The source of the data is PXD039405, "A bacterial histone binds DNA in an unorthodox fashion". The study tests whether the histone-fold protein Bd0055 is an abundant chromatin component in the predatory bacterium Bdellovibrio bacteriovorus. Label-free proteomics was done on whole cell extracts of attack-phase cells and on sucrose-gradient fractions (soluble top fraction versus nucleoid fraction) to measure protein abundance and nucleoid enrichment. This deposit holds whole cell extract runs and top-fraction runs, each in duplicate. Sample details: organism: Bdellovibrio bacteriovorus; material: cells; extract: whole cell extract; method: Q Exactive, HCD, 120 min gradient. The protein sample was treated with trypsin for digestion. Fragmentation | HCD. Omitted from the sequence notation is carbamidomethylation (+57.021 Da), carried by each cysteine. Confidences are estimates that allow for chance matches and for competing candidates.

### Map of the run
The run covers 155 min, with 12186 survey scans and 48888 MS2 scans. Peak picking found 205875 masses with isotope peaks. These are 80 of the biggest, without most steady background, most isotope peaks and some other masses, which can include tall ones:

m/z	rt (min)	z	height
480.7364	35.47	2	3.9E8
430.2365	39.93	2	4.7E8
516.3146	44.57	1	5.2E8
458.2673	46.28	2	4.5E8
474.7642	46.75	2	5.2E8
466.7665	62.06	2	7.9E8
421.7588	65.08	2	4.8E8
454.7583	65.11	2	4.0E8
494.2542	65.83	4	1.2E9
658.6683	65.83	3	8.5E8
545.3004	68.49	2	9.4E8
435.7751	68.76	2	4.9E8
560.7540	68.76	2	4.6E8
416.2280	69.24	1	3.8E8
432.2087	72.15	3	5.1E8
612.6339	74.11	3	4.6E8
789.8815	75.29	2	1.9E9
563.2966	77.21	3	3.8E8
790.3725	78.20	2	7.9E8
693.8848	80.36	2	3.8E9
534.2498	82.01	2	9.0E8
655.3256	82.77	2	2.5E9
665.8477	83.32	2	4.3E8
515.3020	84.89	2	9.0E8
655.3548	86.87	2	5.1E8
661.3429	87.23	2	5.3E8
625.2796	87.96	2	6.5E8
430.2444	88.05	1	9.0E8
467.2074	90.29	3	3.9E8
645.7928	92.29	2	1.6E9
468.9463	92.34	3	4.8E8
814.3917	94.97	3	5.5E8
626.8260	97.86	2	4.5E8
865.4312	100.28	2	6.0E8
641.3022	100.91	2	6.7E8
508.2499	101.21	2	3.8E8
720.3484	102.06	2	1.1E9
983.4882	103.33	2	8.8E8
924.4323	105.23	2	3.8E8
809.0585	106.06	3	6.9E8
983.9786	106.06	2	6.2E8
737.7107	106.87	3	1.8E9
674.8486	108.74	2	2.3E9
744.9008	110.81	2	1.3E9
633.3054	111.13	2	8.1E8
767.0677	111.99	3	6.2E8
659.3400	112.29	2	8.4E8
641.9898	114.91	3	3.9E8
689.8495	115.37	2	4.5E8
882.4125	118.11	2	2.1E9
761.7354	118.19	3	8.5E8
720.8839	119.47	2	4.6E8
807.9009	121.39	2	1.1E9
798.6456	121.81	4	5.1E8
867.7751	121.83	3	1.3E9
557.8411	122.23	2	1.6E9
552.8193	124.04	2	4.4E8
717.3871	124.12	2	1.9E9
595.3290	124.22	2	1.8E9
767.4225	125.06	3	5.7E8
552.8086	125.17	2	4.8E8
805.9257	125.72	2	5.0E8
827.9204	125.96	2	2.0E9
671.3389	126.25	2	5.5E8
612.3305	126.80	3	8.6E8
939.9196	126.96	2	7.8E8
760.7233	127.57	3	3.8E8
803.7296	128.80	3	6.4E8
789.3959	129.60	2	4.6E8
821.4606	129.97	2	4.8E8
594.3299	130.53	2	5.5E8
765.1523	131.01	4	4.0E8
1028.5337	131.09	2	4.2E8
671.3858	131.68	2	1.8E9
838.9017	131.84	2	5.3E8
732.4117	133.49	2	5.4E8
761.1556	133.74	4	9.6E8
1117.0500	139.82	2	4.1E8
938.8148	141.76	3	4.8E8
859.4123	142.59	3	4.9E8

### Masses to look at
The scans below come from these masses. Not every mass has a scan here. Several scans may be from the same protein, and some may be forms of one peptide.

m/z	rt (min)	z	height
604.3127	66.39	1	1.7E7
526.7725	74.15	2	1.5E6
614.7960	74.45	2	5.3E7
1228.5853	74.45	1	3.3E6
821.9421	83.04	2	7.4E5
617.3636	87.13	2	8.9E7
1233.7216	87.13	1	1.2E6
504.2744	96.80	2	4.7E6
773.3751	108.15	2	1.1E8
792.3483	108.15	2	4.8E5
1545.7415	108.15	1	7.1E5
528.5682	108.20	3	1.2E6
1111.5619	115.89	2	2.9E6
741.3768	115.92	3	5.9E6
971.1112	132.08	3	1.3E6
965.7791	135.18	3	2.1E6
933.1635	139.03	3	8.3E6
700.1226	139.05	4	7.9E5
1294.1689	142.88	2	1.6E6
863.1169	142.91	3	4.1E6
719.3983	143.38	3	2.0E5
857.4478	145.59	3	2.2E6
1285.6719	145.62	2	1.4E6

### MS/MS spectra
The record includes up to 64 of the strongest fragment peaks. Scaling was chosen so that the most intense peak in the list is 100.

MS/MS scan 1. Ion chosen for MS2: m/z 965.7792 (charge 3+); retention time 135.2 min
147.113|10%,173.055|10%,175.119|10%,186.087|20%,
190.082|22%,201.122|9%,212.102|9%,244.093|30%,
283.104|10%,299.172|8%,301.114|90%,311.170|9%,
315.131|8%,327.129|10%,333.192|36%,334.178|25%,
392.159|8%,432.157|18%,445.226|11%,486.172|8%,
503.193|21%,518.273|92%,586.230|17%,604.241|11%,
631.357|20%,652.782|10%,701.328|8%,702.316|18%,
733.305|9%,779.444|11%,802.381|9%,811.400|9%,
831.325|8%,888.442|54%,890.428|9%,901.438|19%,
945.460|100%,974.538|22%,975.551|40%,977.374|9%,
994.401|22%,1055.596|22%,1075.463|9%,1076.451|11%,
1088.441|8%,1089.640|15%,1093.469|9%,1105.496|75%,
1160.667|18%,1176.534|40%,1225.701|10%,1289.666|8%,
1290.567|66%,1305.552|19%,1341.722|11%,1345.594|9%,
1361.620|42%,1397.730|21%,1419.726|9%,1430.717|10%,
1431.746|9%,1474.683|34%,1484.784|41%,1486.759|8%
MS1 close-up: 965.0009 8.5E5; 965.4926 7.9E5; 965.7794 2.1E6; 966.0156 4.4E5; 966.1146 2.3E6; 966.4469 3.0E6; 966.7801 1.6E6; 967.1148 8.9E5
Best match: DGQMATFNEVGATVLANACGPCIGQWK
Probability correct: 99%
Assignments: 147.113 = y1 | 173.055 = b2 | 186.087 = internal GQ | 201.122 = internal TV | 244.093 = internal NE | 283.104 = b3-H2O | 299.172 = internal LAN | 301.114 = b3 | 333.192 = y2 | 432.157 = b4 | 486.172 = b5-NH3 | 503.193 = b5 | 518.273 = y4 | 586.230 = b6-H2O | 604.241 = b6 | 631.357 = y5 | 733.305 = b7-H2O | 888.442 = y7 | 945.460 = y8 | 977.374 = b9-NH3 | 994.401 = b9 | 1075.463 = b10-H2O | 1076.451 = b10-NH3 | 1093.469 = b10 | 1105.496 = y9 | 1176.534 = y10 | 1290.567 = y11 | 1305.552 = b13-NH3 | 1361.620 = y12 | 1474.683 = y13

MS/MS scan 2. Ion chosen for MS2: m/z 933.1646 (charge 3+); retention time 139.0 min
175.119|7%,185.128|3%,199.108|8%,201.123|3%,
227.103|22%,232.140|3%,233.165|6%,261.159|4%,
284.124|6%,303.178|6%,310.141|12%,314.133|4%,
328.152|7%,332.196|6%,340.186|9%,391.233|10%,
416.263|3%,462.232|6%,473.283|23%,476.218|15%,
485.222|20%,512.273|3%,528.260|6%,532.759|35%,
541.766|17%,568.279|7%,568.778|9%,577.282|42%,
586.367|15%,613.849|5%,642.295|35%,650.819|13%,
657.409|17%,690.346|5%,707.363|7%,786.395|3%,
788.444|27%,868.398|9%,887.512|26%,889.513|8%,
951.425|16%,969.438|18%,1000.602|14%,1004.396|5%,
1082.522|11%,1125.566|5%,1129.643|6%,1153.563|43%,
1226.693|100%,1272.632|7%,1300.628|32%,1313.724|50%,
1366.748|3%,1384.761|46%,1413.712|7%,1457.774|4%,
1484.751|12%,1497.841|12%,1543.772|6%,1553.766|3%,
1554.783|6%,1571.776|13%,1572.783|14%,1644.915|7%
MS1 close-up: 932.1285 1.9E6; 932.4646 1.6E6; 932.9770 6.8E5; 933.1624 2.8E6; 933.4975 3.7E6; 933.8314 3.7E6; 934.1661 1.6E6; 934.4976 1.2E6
Best match: ARNDANPETLAFIASPEIVMALGLAGR
Probability correct: 99%
Assignments: 175.119 = y1 | 185.128 = internal LA | 199.108 = internal PE-CO | 227.103 = internal PE | 232.140 = y2 | 233.165 = internal FI-CO | 261.159 = internal FI | 303.178 = y3 | 310.141 = internal PET-H2O | 314.133 = internal SPE | 328.152 = internal PET | 332.196 = internal LAF | 340.186 = internal PEI | 416.263 = y4 | 473.283 = y5 | 476.218 = b9-H2O++ | 485.222 = b9++ | 512.273 = internal PETLA | 532.759 = b10-H2O++ | 541.766 = b10++ | 568.279 = b11-H2O++ | 568.778 = b11-H2O++ isotope | 577.282 = b11++ | 586.367 = y6 | 613.849 = y12++ | 642.295 = b6 | 650.819 = b12++ | 657.409 = y7 | 707.363 = b13++ | 786.395 = b15++ | 788.444 = y8 | 868.398 = b8 | 887.512 = y9 | 951.425 = b9-H2O | 969.438 = b9 | 1000.602 = y10 | 1082.522 = b10 | 1125.566 = a11 | 1129.643 = y11 | 1153.563 = b11 | 1226.693 = y12 | 1272.632 = a12 | 1300.628 = b12 | 1313.724 = y13 | 1366.748 = y14-H2O | 1384.761 = y14 | 1413.712 = b13 | 1484.751 = b14 | 1497.841 = y15 | 1553.766 = b15-H2O | 1571.776 = b15 | 1572.783 = b15 isotope | 1644.915 = y16

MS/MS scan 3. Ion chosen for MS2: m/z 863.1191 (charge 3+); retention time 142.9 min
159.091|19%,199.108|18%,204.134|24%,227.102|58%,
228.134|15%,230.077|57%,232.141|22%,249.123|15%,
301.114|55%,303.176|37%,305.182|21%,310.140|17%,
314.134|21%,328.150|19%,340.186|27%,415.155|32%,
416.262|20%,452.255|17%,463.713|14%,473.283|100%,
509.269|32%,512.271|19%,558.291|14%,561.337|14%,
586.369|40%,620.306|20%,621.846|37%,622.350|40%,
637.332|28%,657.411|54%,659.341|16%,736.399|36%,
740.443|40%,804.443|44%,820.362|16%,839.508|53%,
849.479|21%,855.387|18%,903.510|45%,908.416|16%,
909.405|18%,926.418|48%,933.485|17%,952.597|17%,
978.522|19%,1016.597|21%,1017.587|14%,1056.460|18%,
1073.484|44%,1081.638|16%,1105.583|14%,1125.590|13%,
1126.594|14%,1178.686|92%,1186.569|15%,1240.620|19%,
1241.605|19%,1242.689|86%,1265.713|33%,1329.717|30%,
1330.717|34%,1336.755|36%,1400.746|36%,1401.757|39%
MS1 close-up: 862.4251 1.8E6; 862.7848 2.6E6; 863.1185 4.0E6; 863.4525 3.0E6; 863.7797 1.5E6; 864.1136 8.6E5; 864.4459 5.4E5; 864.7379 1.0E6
Best match: NDANPETLAFIASPEIVM[Oxidation]ALGLAGR as its M+1 isotope
Probability correct: 90%
Assignments: 199.108 = internal PE-CO | 227.102 = internal PE | 230.077 = b2 | 232.141 = y2 | 301.114 = b3 | 303.176 = y3 | 310.140 = internal PET-H2O | 314.134 = internal SPE | 328.150 = internal PET | 340.186 = internal PEI | 415.155 = b4 | 416.262 = y4 | 452.255 = y9++ | 473.283 = y5 | 512.271 = internal PETLA | 586.369 = y6 | 621.846 = y12++ | 622.350 = y12++ isotope | 657.411 = y7 | 659.341 = internal PETLAF | 740.443 = y8-CH4SO | 804.443 = y8 | 839.508 = y9-CH4SO | 855.387 = b8 | 903.510 = y9 | 908.416 = b9-H2O | 909.405 = b9-NH3 | 926.418 = b9 | 952.597 = y10-CH4SO | 1016.597 = y10 | 1056.460 = b10-NH3 | 1073.484 = b10 | 1081.638 = y11-CH4SO | 1178.686 = y12-CH4SO | 1186.569 = b11 | 1242.689 = y12 | 1265.713 = y13-CH4SO | 1329.717 = y13 | 1330.717 = y13 isotope | 1336.755 = y14-CH4SO | 1400.746 = y14 | 1401.757 = y14 isotope

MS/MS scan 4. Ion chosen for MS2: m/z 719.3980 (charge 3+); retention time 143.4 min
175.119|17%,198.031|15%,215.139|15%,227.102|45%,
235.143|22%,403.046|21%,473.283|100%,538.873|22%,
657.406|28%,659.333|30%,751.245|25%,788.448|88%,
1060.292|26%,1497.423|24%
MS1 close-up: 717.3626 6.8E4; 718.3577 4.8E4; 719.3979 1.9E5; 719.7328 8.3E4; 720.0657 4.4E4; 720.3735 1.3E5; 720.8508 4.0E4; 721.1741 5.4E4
Relative to scan 2, the neutral mass is about 641.30 Da lighter. Recurring here: that scan's y1, y5, y7 and y8. Moved by the same mass: scan 2's b8 to 227.102 (b2 here), b12 to 659.333 (b6 here).
Best match: PETLAFIASPEIVMALGLAGR
Probability correct: 90%
Assignments: 175.119 = y1 | 215.139 = internal TL | 227.102 = b2 | 473.283 = y5 | 657.406 = y7 | 659.333 = b6 | 788.448 = y8

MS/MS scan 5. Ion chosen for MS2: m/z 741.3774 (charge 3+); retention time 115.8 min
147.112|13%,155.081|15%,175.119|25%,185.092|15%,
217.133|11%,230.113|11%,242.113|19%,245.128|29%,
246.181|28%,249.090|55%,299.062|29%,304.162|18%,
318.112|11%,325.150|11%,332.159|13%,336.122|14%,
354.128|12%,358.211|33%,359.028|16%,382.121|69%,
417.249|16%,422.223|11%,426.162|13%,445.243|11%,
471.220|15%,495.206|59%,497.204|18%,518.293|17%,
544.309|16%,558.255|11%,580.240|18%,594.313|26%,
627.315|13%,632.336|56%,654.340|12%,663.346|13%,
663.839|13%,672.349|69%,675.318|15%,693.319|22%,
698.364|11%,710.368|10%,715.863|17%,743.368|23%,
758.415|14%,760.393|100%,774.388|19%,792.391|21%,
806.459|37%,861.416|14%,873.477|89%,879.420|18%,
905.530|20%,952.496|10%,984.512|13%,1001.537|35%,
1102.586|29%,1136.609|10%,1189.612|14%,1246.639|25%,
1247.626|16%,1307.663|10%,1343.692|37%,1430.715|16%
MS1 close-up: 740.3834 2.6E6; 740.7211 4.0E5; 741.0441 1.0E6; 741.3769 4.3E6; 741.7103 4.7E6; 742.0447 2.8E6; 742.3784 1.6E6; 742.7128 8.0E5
Best match: M[Oxidation]TSPFLVSPGSTQIQNTIER
Probability correct: 99%
Assignments: 155.081 = internal PG | 175.119 = y1 | 185.092 = b2-CH4SO | 217.133 = internal PF-CO | 230.113 = internal TQ | 242.113 = internal SPG | 245.128 = internal PF | 249.090 = b2 | 304.162 = y2 | 318.112 = b3-H2O | 332.159 = internal SPF | 336.122 = b3 | 358.211 = internal PFL | 417.249 = y3 | 445.243 = internal SPFL | 471.220 = internal PGSTQ | 518.293 = y4 | 544.309 = internal PFLVS | 580.240 = b5 | 632.336 = y5 | 663.346 = y12-H2O++ | 663.839 = y12-NH3++ | 672.349 = y12++ | 675.318 = b6-H2O | 693.319 = b6 | 715.863 = y13++ | 743.368 = y6-NH3 | 760.393 = y6 | 774.388 = b7-H2O | 792.391 = b7 | 861.416 = b8-H2O | 873.477 = y7 | 879.420 = b8 | 984.512 = y8-NH3 | 1001.537 = y8 | 1102.586 = y9 | 1189.612 = y10 | 1246.639 = y11 | 1343.692 = y12 | 1430.715 = y13

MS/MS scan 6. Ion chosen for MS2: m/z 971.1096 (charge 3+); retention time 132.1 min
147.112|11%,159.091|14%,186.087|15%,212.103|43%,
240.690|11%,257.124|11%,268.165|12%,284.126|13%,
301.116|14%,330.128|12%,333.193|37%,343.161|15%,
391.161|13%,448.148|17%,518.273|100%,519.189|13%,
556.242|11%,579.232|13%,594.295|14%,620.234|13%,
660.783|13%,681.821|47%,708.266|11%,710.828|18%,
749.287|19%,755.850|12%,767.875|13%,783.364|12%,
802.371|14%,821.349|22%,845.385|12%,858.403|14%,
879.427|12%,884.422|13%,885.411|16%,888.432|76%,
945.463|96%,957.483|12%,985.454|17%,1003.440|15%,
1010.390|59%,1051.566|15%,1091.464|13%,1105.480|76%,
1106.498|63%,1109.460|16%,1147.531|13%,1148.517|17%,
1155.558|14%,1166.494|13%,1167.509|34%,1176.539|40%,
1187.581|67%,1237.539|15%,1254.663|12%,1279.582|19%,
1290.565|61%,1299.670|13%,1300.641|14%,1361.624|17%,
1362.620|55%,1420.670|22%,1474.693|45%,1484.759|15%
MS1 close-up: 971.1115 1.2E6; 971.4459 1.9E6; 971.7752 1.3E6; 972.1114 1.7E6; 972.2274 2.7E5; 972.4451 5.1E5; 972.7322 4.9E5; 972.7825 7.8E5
Relative to scan 1, the neutral mass is about 15.99 Da heavier. Recurring here: scan 1's y4, y7, y8, y9, y10, y11, y12 and y13. Moved by the same mass: that scan's b4 to 448.148, b5 to 519.189, b6 to 620.234, b9 to 1010.390, b10 to 1109.460.
Best match: DGQM[Oxidation]ATFNEVGATVLANACGPCIGQWK
Probability correct: 99%
Assignments: 147.112 = y1 | 159.091 = immonium W | 186.087 = internal GQ | 257.124 = internal ANA | 301.116 = b3 | 333.193 = y2 | 343.161 = internal NEV | 391.161 = internal FNE | 448.148 = b4 | 518.273 = y4 | 519.189 = b5 | 620.234 = b6 | 749.287 = b7-H2O | 888.432 = y7 | 945.463 = y8 | 1010.390 = b9 | 1091.464 = b10-H2O | 1105.480 = y9 | 1109.460 = b10 | 1166.494 = b11 | 1176.539 = y10 | 1237.539 = b12 | 1290.565 = y11 | 1361.624 = y12 | 1474.693 = y13
Likely interfering peptide: TGETFHTASAYLTFVALGSMGKPTEVPGLVLESDDDK, charge 4, m/z 971.73; its peaks: 708.266 = y6 | 821.349 = y7 | 845.385 = b8 | 1187.581 = y11

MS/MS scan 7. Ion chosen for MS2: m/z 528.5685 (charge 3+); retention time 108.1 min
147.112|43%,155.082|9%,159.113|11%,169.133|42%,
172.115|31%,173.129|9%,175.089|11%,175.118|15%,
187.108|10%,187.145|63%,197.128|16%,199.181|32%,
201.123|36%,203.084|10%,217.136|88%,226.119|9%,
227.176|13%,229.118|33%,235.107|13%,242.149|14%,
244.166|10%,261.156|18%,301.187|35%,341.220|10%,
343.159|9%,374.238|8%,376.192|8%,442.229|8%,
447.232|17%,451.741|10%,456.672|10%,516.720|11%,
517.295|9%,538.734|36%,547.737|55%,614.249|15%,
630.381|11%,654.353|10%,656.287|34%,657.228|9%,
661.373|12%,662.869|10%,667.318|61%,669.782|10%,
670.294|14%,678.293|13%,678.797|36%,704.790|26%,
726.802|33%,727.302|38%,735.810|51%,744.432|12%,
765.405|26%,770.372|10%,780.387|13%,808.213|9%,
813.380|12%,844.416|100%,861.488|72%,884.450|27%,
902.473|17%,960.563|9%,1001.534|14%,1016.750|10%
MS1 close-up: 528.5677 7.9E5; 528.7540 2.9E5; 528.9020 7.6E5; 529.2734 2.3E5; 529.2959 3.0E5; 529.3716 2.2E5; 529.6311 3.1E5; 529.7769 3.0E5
Best match: LDFNPATDELEGPK with a calcium ion in place of two protons (+37.947 Da); the site is not settled
Probability correct: 90%
Assignments: 147.112 = y1 | 201.123 = a2 | 229.118 = b2 | 244.166 = y2 | 301.187 = y3 | 376.192 = b3 | 538.734 = y10-H2O++ | 547.737 = y10++ | 654.353 = y6-H2O | 669.782 = y12-NH3++ | 678.293 = y12++ | 726.802 = y13-H2O++ | 727.302 = y13-NH3++ | 735.810 = y13++

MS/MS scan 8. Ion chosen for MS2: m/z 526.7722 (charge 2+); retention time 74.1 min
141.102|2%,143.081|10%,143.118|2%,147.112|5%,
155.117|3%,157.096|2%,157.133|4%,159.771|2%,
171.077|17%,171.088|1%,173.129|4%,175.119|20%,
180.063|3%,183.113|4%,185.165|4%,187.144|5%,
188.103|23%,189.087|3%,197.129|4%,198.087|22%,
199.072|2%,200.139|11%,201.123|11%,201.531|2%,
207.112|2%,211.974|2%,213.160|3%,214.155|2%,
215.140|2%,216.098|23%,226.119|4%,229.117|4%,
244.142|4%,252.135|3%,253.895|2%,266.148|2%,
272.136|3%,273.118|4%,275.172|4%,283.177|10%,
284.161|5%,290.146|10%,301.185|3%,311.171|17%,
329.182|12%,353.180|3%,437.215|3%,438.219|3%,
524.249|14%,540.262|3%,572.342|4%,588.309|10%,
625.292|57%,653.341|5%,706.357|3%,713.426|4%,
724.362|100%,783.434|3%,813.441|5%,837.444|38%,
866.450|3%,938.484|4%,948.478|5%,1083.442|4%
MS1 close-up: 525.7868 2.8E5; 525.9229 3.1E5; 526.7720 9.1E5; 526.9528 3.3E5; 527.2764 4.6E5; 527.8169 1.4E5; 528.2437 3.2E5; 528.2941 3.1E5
Best match: NTIVTSFN[Deamidated]R
Probability correct: 99%
Assignments: 171.077 = internal TS-H2O | 173.129 = internal VT-CO | 175.119 = y1 | 183.113 = internal VT-H2O | 185.165 = internal IV-CO | 187.144 = internal TI-CO | 188.103 = a2 | 189.087 = internal TS | 197.129 = internal TI-H2O | 198.087 = b2-H2O | 199.072 = b2-NH3 | 201.123 = internal VT | 213.160 = internal IV | 215.140 = internal TI | 216.098 = b2 | 272.136 = y2-H2O | 273.118 = y2-NH3 | 290.146 = y2 | 301.185 = a3 | 311.171 = b3-H2O | 329.182 = b3 | 437.215 = y3 | 524.249 = y4 | 625.292 = y5 | 706.357 = y6-H2O | 724.362 = y6 | 837.444 = y7 | 938.484 = y8

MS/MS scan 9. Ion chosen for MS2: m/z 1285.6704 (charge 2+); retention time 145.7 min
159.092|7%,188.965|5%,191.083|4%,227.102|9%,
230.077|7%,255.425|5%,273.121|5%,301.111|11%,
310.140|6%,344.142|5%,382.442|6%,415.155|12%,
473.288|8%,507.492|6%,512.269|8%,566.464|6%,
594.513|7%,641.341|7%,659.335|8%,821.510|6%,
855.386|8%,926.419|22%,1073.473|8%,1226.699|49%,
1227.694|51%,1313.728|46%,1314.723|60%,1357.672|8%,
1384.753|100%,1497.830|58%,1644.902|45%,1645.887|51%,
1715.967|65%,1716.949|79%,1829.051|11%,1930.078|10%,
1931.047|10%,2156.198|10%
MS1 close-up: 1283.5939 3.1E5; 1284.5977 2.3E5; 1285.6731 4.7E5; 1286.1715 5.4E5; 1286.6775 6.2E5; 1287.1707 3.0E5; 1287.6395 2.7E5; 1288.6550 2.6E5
Compared with scan 2, the neutral mass is about 227.15 Da lighter. Shared peaks include scan 2's y5, y12, y13, y14, y15 and y16. Shifted by that mass: that scan's b6 to 415.155 (b4 here), b10 to 855.386 (b8 here), b11 to 926.419 (b9 here), b12 to 1073.473 (b10 here).
Best match: NDANPETLAFIASPEIVMALGLAGR
Probability correct: 99%
Assignments: 227.102 = internal PE | 230.077 = b2 | 273.121 = a3 | 301.111 = b3 | 415.155 = b4 | 473.288 = y5 | 512.269 = internal PETLA | 659.335 = internal PETLAF | 855.386 = b8 | 926.419 = b9 | 1073.473 = b10 | 1226.699 = y12 | 1227.694 = y12 isotope | 1313.728 = y13 | 1314.723 = y13 isotope | 1384.753 = y14 | 1497.830 = y15 | 1644.902 = y16 | 1715.967 = y17 | 1829.051 = y18 | 1930.078 = y19 | 2156.198 = y21

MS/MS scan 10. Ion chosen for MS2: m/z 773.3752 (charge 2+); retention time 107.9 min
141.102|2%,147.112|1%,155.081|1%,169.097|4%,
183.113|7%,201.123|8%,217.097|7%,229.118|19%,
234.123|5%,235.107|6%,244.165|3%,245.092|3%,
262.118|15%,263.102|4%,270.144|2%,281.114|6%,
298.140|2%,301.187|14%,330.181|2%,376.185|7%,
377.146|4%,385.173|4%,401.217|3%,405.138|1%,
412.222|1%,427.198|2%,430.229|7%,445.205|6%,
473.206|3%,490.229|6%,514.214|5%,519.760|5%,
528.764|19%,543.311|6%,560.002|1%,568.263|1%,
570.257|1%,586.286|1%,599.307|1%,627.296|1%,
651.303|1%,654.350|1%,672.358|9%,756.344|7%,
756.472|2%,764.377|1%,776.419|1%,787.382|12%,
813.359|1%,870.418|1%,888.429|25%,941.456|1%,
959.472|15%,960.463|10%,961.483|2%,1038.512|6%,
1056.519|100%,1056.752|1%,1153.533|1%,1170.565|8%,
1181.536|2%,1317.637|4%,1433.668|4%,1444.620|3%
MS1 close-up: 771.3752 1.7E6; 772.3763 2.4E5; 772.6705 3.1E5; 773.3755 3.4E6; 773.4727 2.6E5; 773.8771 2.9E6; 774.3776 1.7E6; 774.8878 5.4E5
Relative to scan 7, this peptide measures about 37.95 Da lighter. Recurring here: that scan's b2, b3, y1, y2 and y3. Shifted by that mass, divided by the ion's charge: scan 7's y10++ to 528.764.
Best match: LDFNPATDELEGPK
Probability correct: 99%
Assignments: 141.102 = internal PA-CO | 147.112 = y1 | 155.081 = internal GP | 169.097 = internal PA | 201.123 = a2 | 229.118 = b2 | 234.123 = internal FN-CO | 235.107 = internal DF-CO | 244.165 = y2 | 262.118 = internal FN | 263.102 = internal DF | 270.144 = internal PAT | 301.187 = y3 | 376.185 = b3 | 377.146 = internal DFN | 385.173 = internal PATD | 412.222 = y4-H2O | 430.229 = y4 | 473.206 = b4-NH3 | 490.229 = b4 | 514.214 = internal PATDE | 519.760 = y10-H2O++ | 528.764 = y10++ | 543.311 = y5 | 570.257 = b5-NH3 | 627.296 = internal PATDEL | 654.350 = y6-H2O | 672.358 = y6 | 787.382 = y7 | 870.418 = y8-H2O | 888.429 = y8 | 941.456 = y9-H2O | 959.472 = y9 | 1038.512 = y10-H2O | 1056.519 = y10 | 1153.533 = y11-NH3 | 1170.565 = y11 | 1317.637 = y12

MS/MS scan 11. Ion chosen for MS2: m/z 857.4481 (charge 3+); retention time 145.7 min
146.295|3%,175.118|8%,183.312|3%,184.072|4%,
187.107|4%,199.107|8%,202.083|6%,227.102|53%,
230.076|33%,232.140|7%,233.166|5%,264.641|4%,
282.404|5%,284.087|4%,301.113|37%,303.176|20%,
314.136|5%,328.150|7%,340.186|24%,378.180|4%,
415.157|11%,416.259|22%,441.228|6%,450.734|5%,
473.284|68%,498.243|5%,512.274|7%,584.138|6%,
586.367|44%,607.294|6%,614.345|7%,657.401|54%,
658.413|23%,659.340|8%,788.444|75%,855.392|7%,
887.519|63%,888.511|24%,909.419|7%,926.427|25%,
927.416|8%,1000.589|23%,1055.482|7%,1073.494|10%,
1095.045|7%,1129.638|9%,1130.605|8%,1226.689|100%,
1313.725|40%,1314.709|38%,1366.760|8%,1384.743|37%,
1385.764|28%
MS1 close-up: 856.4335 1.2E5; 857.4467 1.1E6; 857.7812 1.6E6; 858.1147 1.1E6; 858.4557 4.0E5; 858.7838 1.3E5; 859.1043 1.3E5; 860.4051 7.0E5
The same neutral mass as scan 9, at another charge and at about the same time. The peaks in common include that scan's b4, b8, b9, b10, y5, y12, y13 and y14.
Best match: NDANPETLAFIASPEIVMALGLAGR
Probability correct: 99%
Assignments: 175.118 = y1 | 199.107 = internal PE-CO | 202.083 = a2 | 227.102 = internal PE | 230.076 = b2 | 232.140 = y2 | 284.087 = b3-NH3 | 301.113 = b3 | 303.176 = y3 | 314.136 = internal SPE | 328.150 = internal PET | 340.186 = internal PEI | 415.157 = b4 | 416.259 = y4 | 473.284 = y5 | 512.274 = internal PETLA | 586.367 = y6 | 657.401 = y7 | 659.340 = internal PETLAF | 788.444 = y8 | 855.392 = b8 | 887.519 = y9 | 926.427 = b9 | 1000.589 = y10 | 1055.482 = b10-H2O | 1073.494 = b10 | 1129.638 = y11 | 1226.689 = y12 | 1313.725 = y13 | 1366.760 = y14-H2O | 1384.743 = y14

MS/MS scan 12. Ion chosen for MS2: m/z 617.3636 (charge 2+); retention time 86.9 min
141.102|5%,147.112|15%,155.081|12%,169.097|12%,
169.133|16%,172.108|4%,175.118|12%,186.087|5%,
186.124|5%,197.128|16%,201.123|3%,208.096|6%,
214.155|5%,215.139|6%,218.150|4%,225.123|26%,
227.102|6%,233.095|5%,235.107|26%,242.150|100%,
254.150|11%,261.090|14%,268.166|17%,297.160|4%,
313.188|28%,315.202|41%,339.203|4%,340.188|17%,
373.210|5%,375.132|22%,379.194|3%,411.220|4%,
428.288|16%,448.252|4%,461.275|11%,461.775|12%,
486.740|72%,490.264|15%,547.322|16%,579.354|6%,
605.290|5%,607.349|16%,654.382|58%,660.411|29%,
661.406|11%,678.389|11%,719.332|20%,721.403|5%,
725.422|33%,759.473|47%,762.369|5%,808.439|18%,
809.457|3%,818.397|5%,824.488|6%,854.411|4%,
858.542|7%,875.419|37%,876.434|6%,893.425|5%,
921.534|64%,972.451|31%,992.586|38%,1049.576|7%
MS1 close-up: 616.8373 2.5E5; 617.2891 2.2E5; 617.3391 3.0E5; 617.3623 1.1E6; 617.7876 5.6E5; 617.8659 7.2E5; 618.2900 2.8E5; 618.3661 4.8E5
Best match: LQAPVAPELPAK
Probability correct: 99%
Assignments: 141.102 = internal AP-CO | 147.112 = y1 | 169.097 = internal AP | 169.133 = internal PV-CO | 197.128 = internal PV | 201.123 = y2-NH3 | 214.155 = a2 | 218.150 = y2 | 225.123 = b2-NH3 | 227.102 = internal PE | 242.150 = b2 | 268.166 = internal APV | 313.188 = b3 | 315.202 = y3 | 339.203 = internal APVA | 340.188 = internal PEL | 411.220 = internal APEL | 428.288 = y4 | 461.275 = y9++ | 461.775 = y9++ isotope | 607.349 = internal PVAPEL | 654.382 = y6 | 725.422 = y7 | 824.488 = y8 | 921.534 = y9 | 992.586 = y10
Likely interfering peptide: DFPGVNDSVER, charge 2, m/z 617.79; its peaks: 175.118 = y1 | 490.264 = y4 | 605.290 = y5 | 719.332 = y6 | 818.397 = y7 | 875.419 = y8

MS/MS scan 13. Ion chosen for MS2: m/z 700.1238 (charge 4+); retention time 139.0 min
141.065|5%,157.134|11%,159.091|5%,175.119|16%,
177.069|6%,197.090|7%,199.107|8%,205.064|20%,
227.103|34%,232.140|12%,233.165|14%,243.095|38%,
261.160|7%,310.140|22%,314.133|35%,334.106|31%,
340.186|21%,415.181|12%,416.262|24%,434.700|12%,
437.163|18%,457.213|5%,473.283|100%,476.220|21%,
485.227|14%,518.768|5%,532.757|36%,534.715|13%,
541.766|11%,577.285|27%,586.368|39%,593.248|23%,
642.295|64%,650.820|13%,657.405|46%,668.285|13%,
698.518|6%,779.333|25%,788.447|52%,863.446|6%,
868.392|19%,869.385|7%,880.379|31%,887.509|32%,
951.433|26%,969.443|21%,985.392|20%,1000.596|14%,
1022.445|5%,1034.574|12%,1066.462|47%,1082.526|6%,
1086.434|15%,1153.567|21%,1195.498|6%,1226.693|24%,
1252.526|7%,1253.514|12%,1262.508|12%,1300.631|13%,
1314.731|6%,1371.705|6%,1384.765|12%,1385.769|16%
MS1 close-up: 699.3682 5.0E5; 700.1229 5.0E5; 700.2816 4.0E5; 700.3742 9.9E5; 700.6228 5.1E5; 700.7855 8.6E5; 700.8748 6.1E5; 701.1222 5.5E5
The same neutral mass as scan 2, at another charge and at about the same time. The peaks in common include scan 2's y5, y6, y7, y8, y9, y10, y12 and y14.
Best match: ARNDANPETLAFIASPEIVMALGLAGR
Probability correct: 99%
Assignments: 175.119 = y1 | 199.107 = internal PE-CO | 227.103 = internal PE | 232.140 = y2 | 233.165 = internal FI-CO | 261.160 = internal FI | 314.133 = internal SPE | 340.186 = internal PEI | 416.262 = y4 | 434.700 = b8++ | 457.213 = b4 | 473.283 = y5 | 476.220 = b9-H2O++ | 485.227 = b9++ | 532.757 = b10-H2O++ | 541.766 = b10++ | 577.285 = b11++ | 586.368 = y6 | 642.295 = b6 | 650.820 = b12++ | 657.405 = y7 | 788.447 = y8 | 868.392 = b8 | 887.509 = y9 | 951.433 = b9-H2O | 969.443 = b9 | 1000.596 = y10 | 1082.526 = b10 | 1153.567 = b11 | 1226.693 = y12 | 1300.631 = b12 | 1384.765 = y14 | 1385.769 = y14 isotope

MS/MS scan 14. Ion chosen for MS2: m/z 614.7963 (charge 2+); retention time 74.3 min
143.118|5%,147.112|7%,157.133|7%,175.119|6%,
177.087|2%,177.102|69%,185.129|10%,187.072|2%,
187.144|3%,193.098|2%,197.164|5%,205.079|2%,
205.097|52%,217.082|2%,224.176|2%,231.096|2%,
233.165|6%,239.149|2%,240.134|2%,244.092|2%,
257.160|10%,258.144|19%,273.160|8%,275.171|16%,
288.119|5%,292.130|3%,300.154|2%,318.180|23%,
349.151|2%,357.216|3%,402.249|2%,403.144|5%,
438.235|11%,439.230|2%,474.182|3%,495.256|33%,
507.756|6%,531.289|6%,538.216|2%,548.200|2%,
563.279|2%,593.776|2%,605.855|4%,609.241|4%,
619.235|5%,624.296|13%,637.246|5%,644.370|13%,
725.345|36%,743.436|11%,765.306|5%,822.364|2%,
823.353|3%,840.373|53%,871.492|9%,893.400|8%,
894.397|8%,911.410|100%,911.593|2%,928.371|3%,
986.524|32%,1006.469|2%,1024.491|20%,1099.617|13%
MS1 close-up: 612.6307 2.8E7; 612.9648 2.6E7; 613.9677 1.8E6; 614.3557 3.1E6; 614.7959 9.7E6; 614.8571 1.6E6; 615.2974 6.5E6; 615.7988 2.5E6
Best match: GFIADTEGYQK
Probability correct: 99%
Assignments: 147.112 = y1 | 157.133 = internal IA-CO | 177.102 = a2 | 185.129 = internal IA | 187.072 = internal AD | 205.097 = b2 | 217.082 = internal DT | 231.096 = internal TE | 257.160 = y2-H2O | 258.144 = y2-NH3 | 275.171 = y2 | 288.119 = internal ADT | 292.130 = internal YQ | 300.154 = internal IAD | 318.180 = b3 | 349.151 = internal GYQ | 403.144 = internal DTEG | 438.235 = y3 | 495.256 = y4 | 624.296 = y5 | 725.345 = y6 | 822.364 = y7-H2O | 823.353 = y7-NH3 | 840.373 = y7 | 893.400 = y8-H2O | 894.397 = y8-H2O isotope | 911.410 = y8 | 1024.491 = y9

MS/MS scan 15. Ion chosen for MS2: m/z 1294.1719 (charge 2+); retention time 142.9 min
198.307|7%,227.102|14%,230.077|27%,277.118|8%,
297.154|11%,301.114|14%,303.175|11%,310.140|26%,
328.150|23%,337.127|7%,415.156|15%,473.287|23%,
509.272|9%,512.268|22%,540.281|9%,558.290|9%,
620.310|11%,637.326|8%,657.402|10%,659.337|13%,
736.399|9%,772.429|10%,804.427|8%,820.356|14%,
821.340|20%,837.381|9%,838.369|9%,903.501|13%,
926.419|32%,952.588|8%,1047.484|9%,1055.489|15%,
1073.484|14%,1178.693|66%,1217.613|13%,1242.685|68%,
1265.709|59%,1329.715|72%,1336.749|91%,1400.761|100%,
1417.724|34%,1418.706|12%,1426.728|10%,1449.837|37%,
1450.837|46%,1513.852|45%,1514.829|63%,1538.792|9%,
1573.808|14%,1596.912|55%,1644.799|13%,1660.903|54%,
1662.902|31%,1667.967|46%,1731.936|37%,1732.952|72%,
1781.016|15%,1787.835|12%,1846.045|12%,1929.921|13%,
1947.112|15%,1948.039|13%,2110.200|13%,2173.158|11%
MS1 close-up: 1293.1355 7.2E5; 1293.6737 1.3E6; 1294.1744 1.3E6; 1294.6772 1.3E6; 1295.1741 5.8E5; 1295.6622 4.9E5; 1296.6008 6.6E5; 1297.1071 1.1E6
Best match: NDANPETLAFIASPEIVM[Oxidation]ALGLAGR as its M+1 isotope
Probability correct: 99%
Assignments: 230.077 = b2 | 301.114 = b3 | 303.175 = y3 | 310.140 = internal PET-H2O | 328.150 = internal PET | 415.156 = b4 | 473.287 = y5 | 512.268 = internal PETLA | 657.402 = y7 | 659.337 = internal PETLAF | 804.427 = y8 | 837.381 = b8-H2O | 838.369 = b8-NH3 | 903.501 = y9 | 926.419 = b9 | 952.588 = y10-CH4SO | 1055.489 = b10-H2O | 1073.484 = b10 | 1178.693 = y12-CH4SO | 1242.685 = y12 | 1265.709 = y13-CH4SO | 1329.715 = y13 | 1336.749 = y14-CH4SO | 1400.761 = y14 | 1449.837 = y15-CH4SO | 1450.837 = y15-CH4SO isotope | 1513.852 = y15 | 1596.912 = y16-CH4SO | 1660.903 = y16 | 1731.936 = y17 | 1732.952 = y17 isotope | 1781.016 = y18-CH4SO | 1929.921 = b18

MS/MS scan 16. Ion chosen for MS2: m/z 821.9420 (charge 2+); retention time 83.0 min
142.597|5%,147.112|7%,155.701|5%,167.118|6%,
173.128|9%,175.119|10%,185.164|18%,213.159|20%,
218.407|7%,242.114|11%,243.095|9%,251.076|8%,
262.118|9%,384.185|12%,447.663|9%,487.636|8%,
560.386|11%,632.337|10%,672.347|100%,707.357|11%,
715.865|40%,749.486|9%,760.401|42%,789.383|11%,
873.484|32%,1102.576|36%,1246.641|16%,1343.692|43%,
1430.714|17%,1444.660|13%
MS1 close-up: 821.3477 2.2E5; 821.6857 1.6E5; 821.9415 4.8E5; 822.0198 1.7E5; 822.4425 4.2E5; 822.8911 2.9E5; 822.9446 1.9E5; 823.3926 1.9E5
Compared with scan 5, this peptide measures about 579.24 Da lighter. The peaks in common include that scan's y6, y7, y9, y11, y12, y12++, y13 and y13++.
Best match: LVSPGSTQIQNTIER
Probability correct: 99%
Assignments: 175.119 = y1 | 185.164 = a2 | 213.159 = b2 | 242.114 = internal SPG | 632.337 = y5 | 672.347 = y12++ | 707.357 = y13-NH3++ | 715.865 = y13++ | 760.401 = y6 | 873.484 = y7 | 1102.576 = y9 | 1246.641 = y11 | 1343.692 = y12 | 1430.714 = y13

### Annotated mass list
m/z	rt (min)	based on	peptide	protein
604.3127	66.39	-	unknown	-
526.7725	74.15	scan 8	NTIVTSFN[Deamidated]R	leuC
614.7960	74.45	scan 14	GFIADTEGYQK	leuC
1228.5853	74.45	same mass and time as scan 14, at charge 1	GFIADTEGYQK	leuC
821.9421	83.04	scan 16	LVSPGSTQIQNTIER	leuC
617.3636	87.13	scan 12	LQAPVAPELPAK	leuC
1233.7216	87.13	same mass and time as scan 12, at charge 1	LQAPVAPELPAK	leuC
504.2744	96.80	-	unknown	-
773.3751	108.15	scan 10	LDFNPATDELEGPK	leuC
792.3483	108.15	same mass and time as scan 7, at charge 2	LDFNPATDELEGPK plus a calcium ion in place of two protons (+37.947 Da), site not determined	leuC
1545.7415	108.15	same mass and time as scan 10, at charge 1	LDFNPATDELEGPK	leuC
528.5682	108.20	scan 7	LDFNPATDELEGPK, carrying a calcium ion in place of two protons (+37.947 Da) at an undetermined site	leuC
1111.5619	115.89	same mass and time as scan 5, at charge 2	M[Oxidation]TSPFLVSPGSTQIQNTIER	leuC
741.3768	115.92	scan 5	M[Oxidation]TSPFLVSPGSTQIQNTIER	leuC
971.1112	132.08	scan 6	DGQM[Oxidation]ATFNEVGATVLANACGPCIGQWK	leuC
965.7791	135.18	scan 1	DGQMATFNEVGATVLANACGPCIGQWK	leuC
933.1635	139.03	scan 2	ARNDANPETLAFIASPEIVMALGLAGR	leuC
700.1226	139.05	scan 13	ARNDANPETLAFIASPEIVMALGLAGR	leuC
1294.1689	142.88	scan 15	NDANPETLAFIASPEIVM[Oxidation]ALGLAGR as its M+1 isotope	leuC
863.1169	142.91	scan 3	NDANPETLAFIASPEIVM[Oxidation]ALGLAGR as its M+1 isotope	leuC
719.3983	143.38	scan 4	PETLAFIASPEIVMALGLAGR	leuC
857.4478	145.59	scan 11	NDANPETLAFIASPEIVMALGLAGR	leuC
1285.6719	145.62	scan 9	NDANPETLAFIASPEIVMALGLAGR	leuC

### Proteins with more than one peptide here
- Scans 1, 2, 3, 4, 5, 6, 7, 8, 9, 10, 11, 12, 13, 14, 15 and 16: 10 peptides of Aconitate hydratase A (leuC, Q6MJJ3). These scans cover residues 387-433, 443-451, 455-495 and 500-522 of its 752 residues.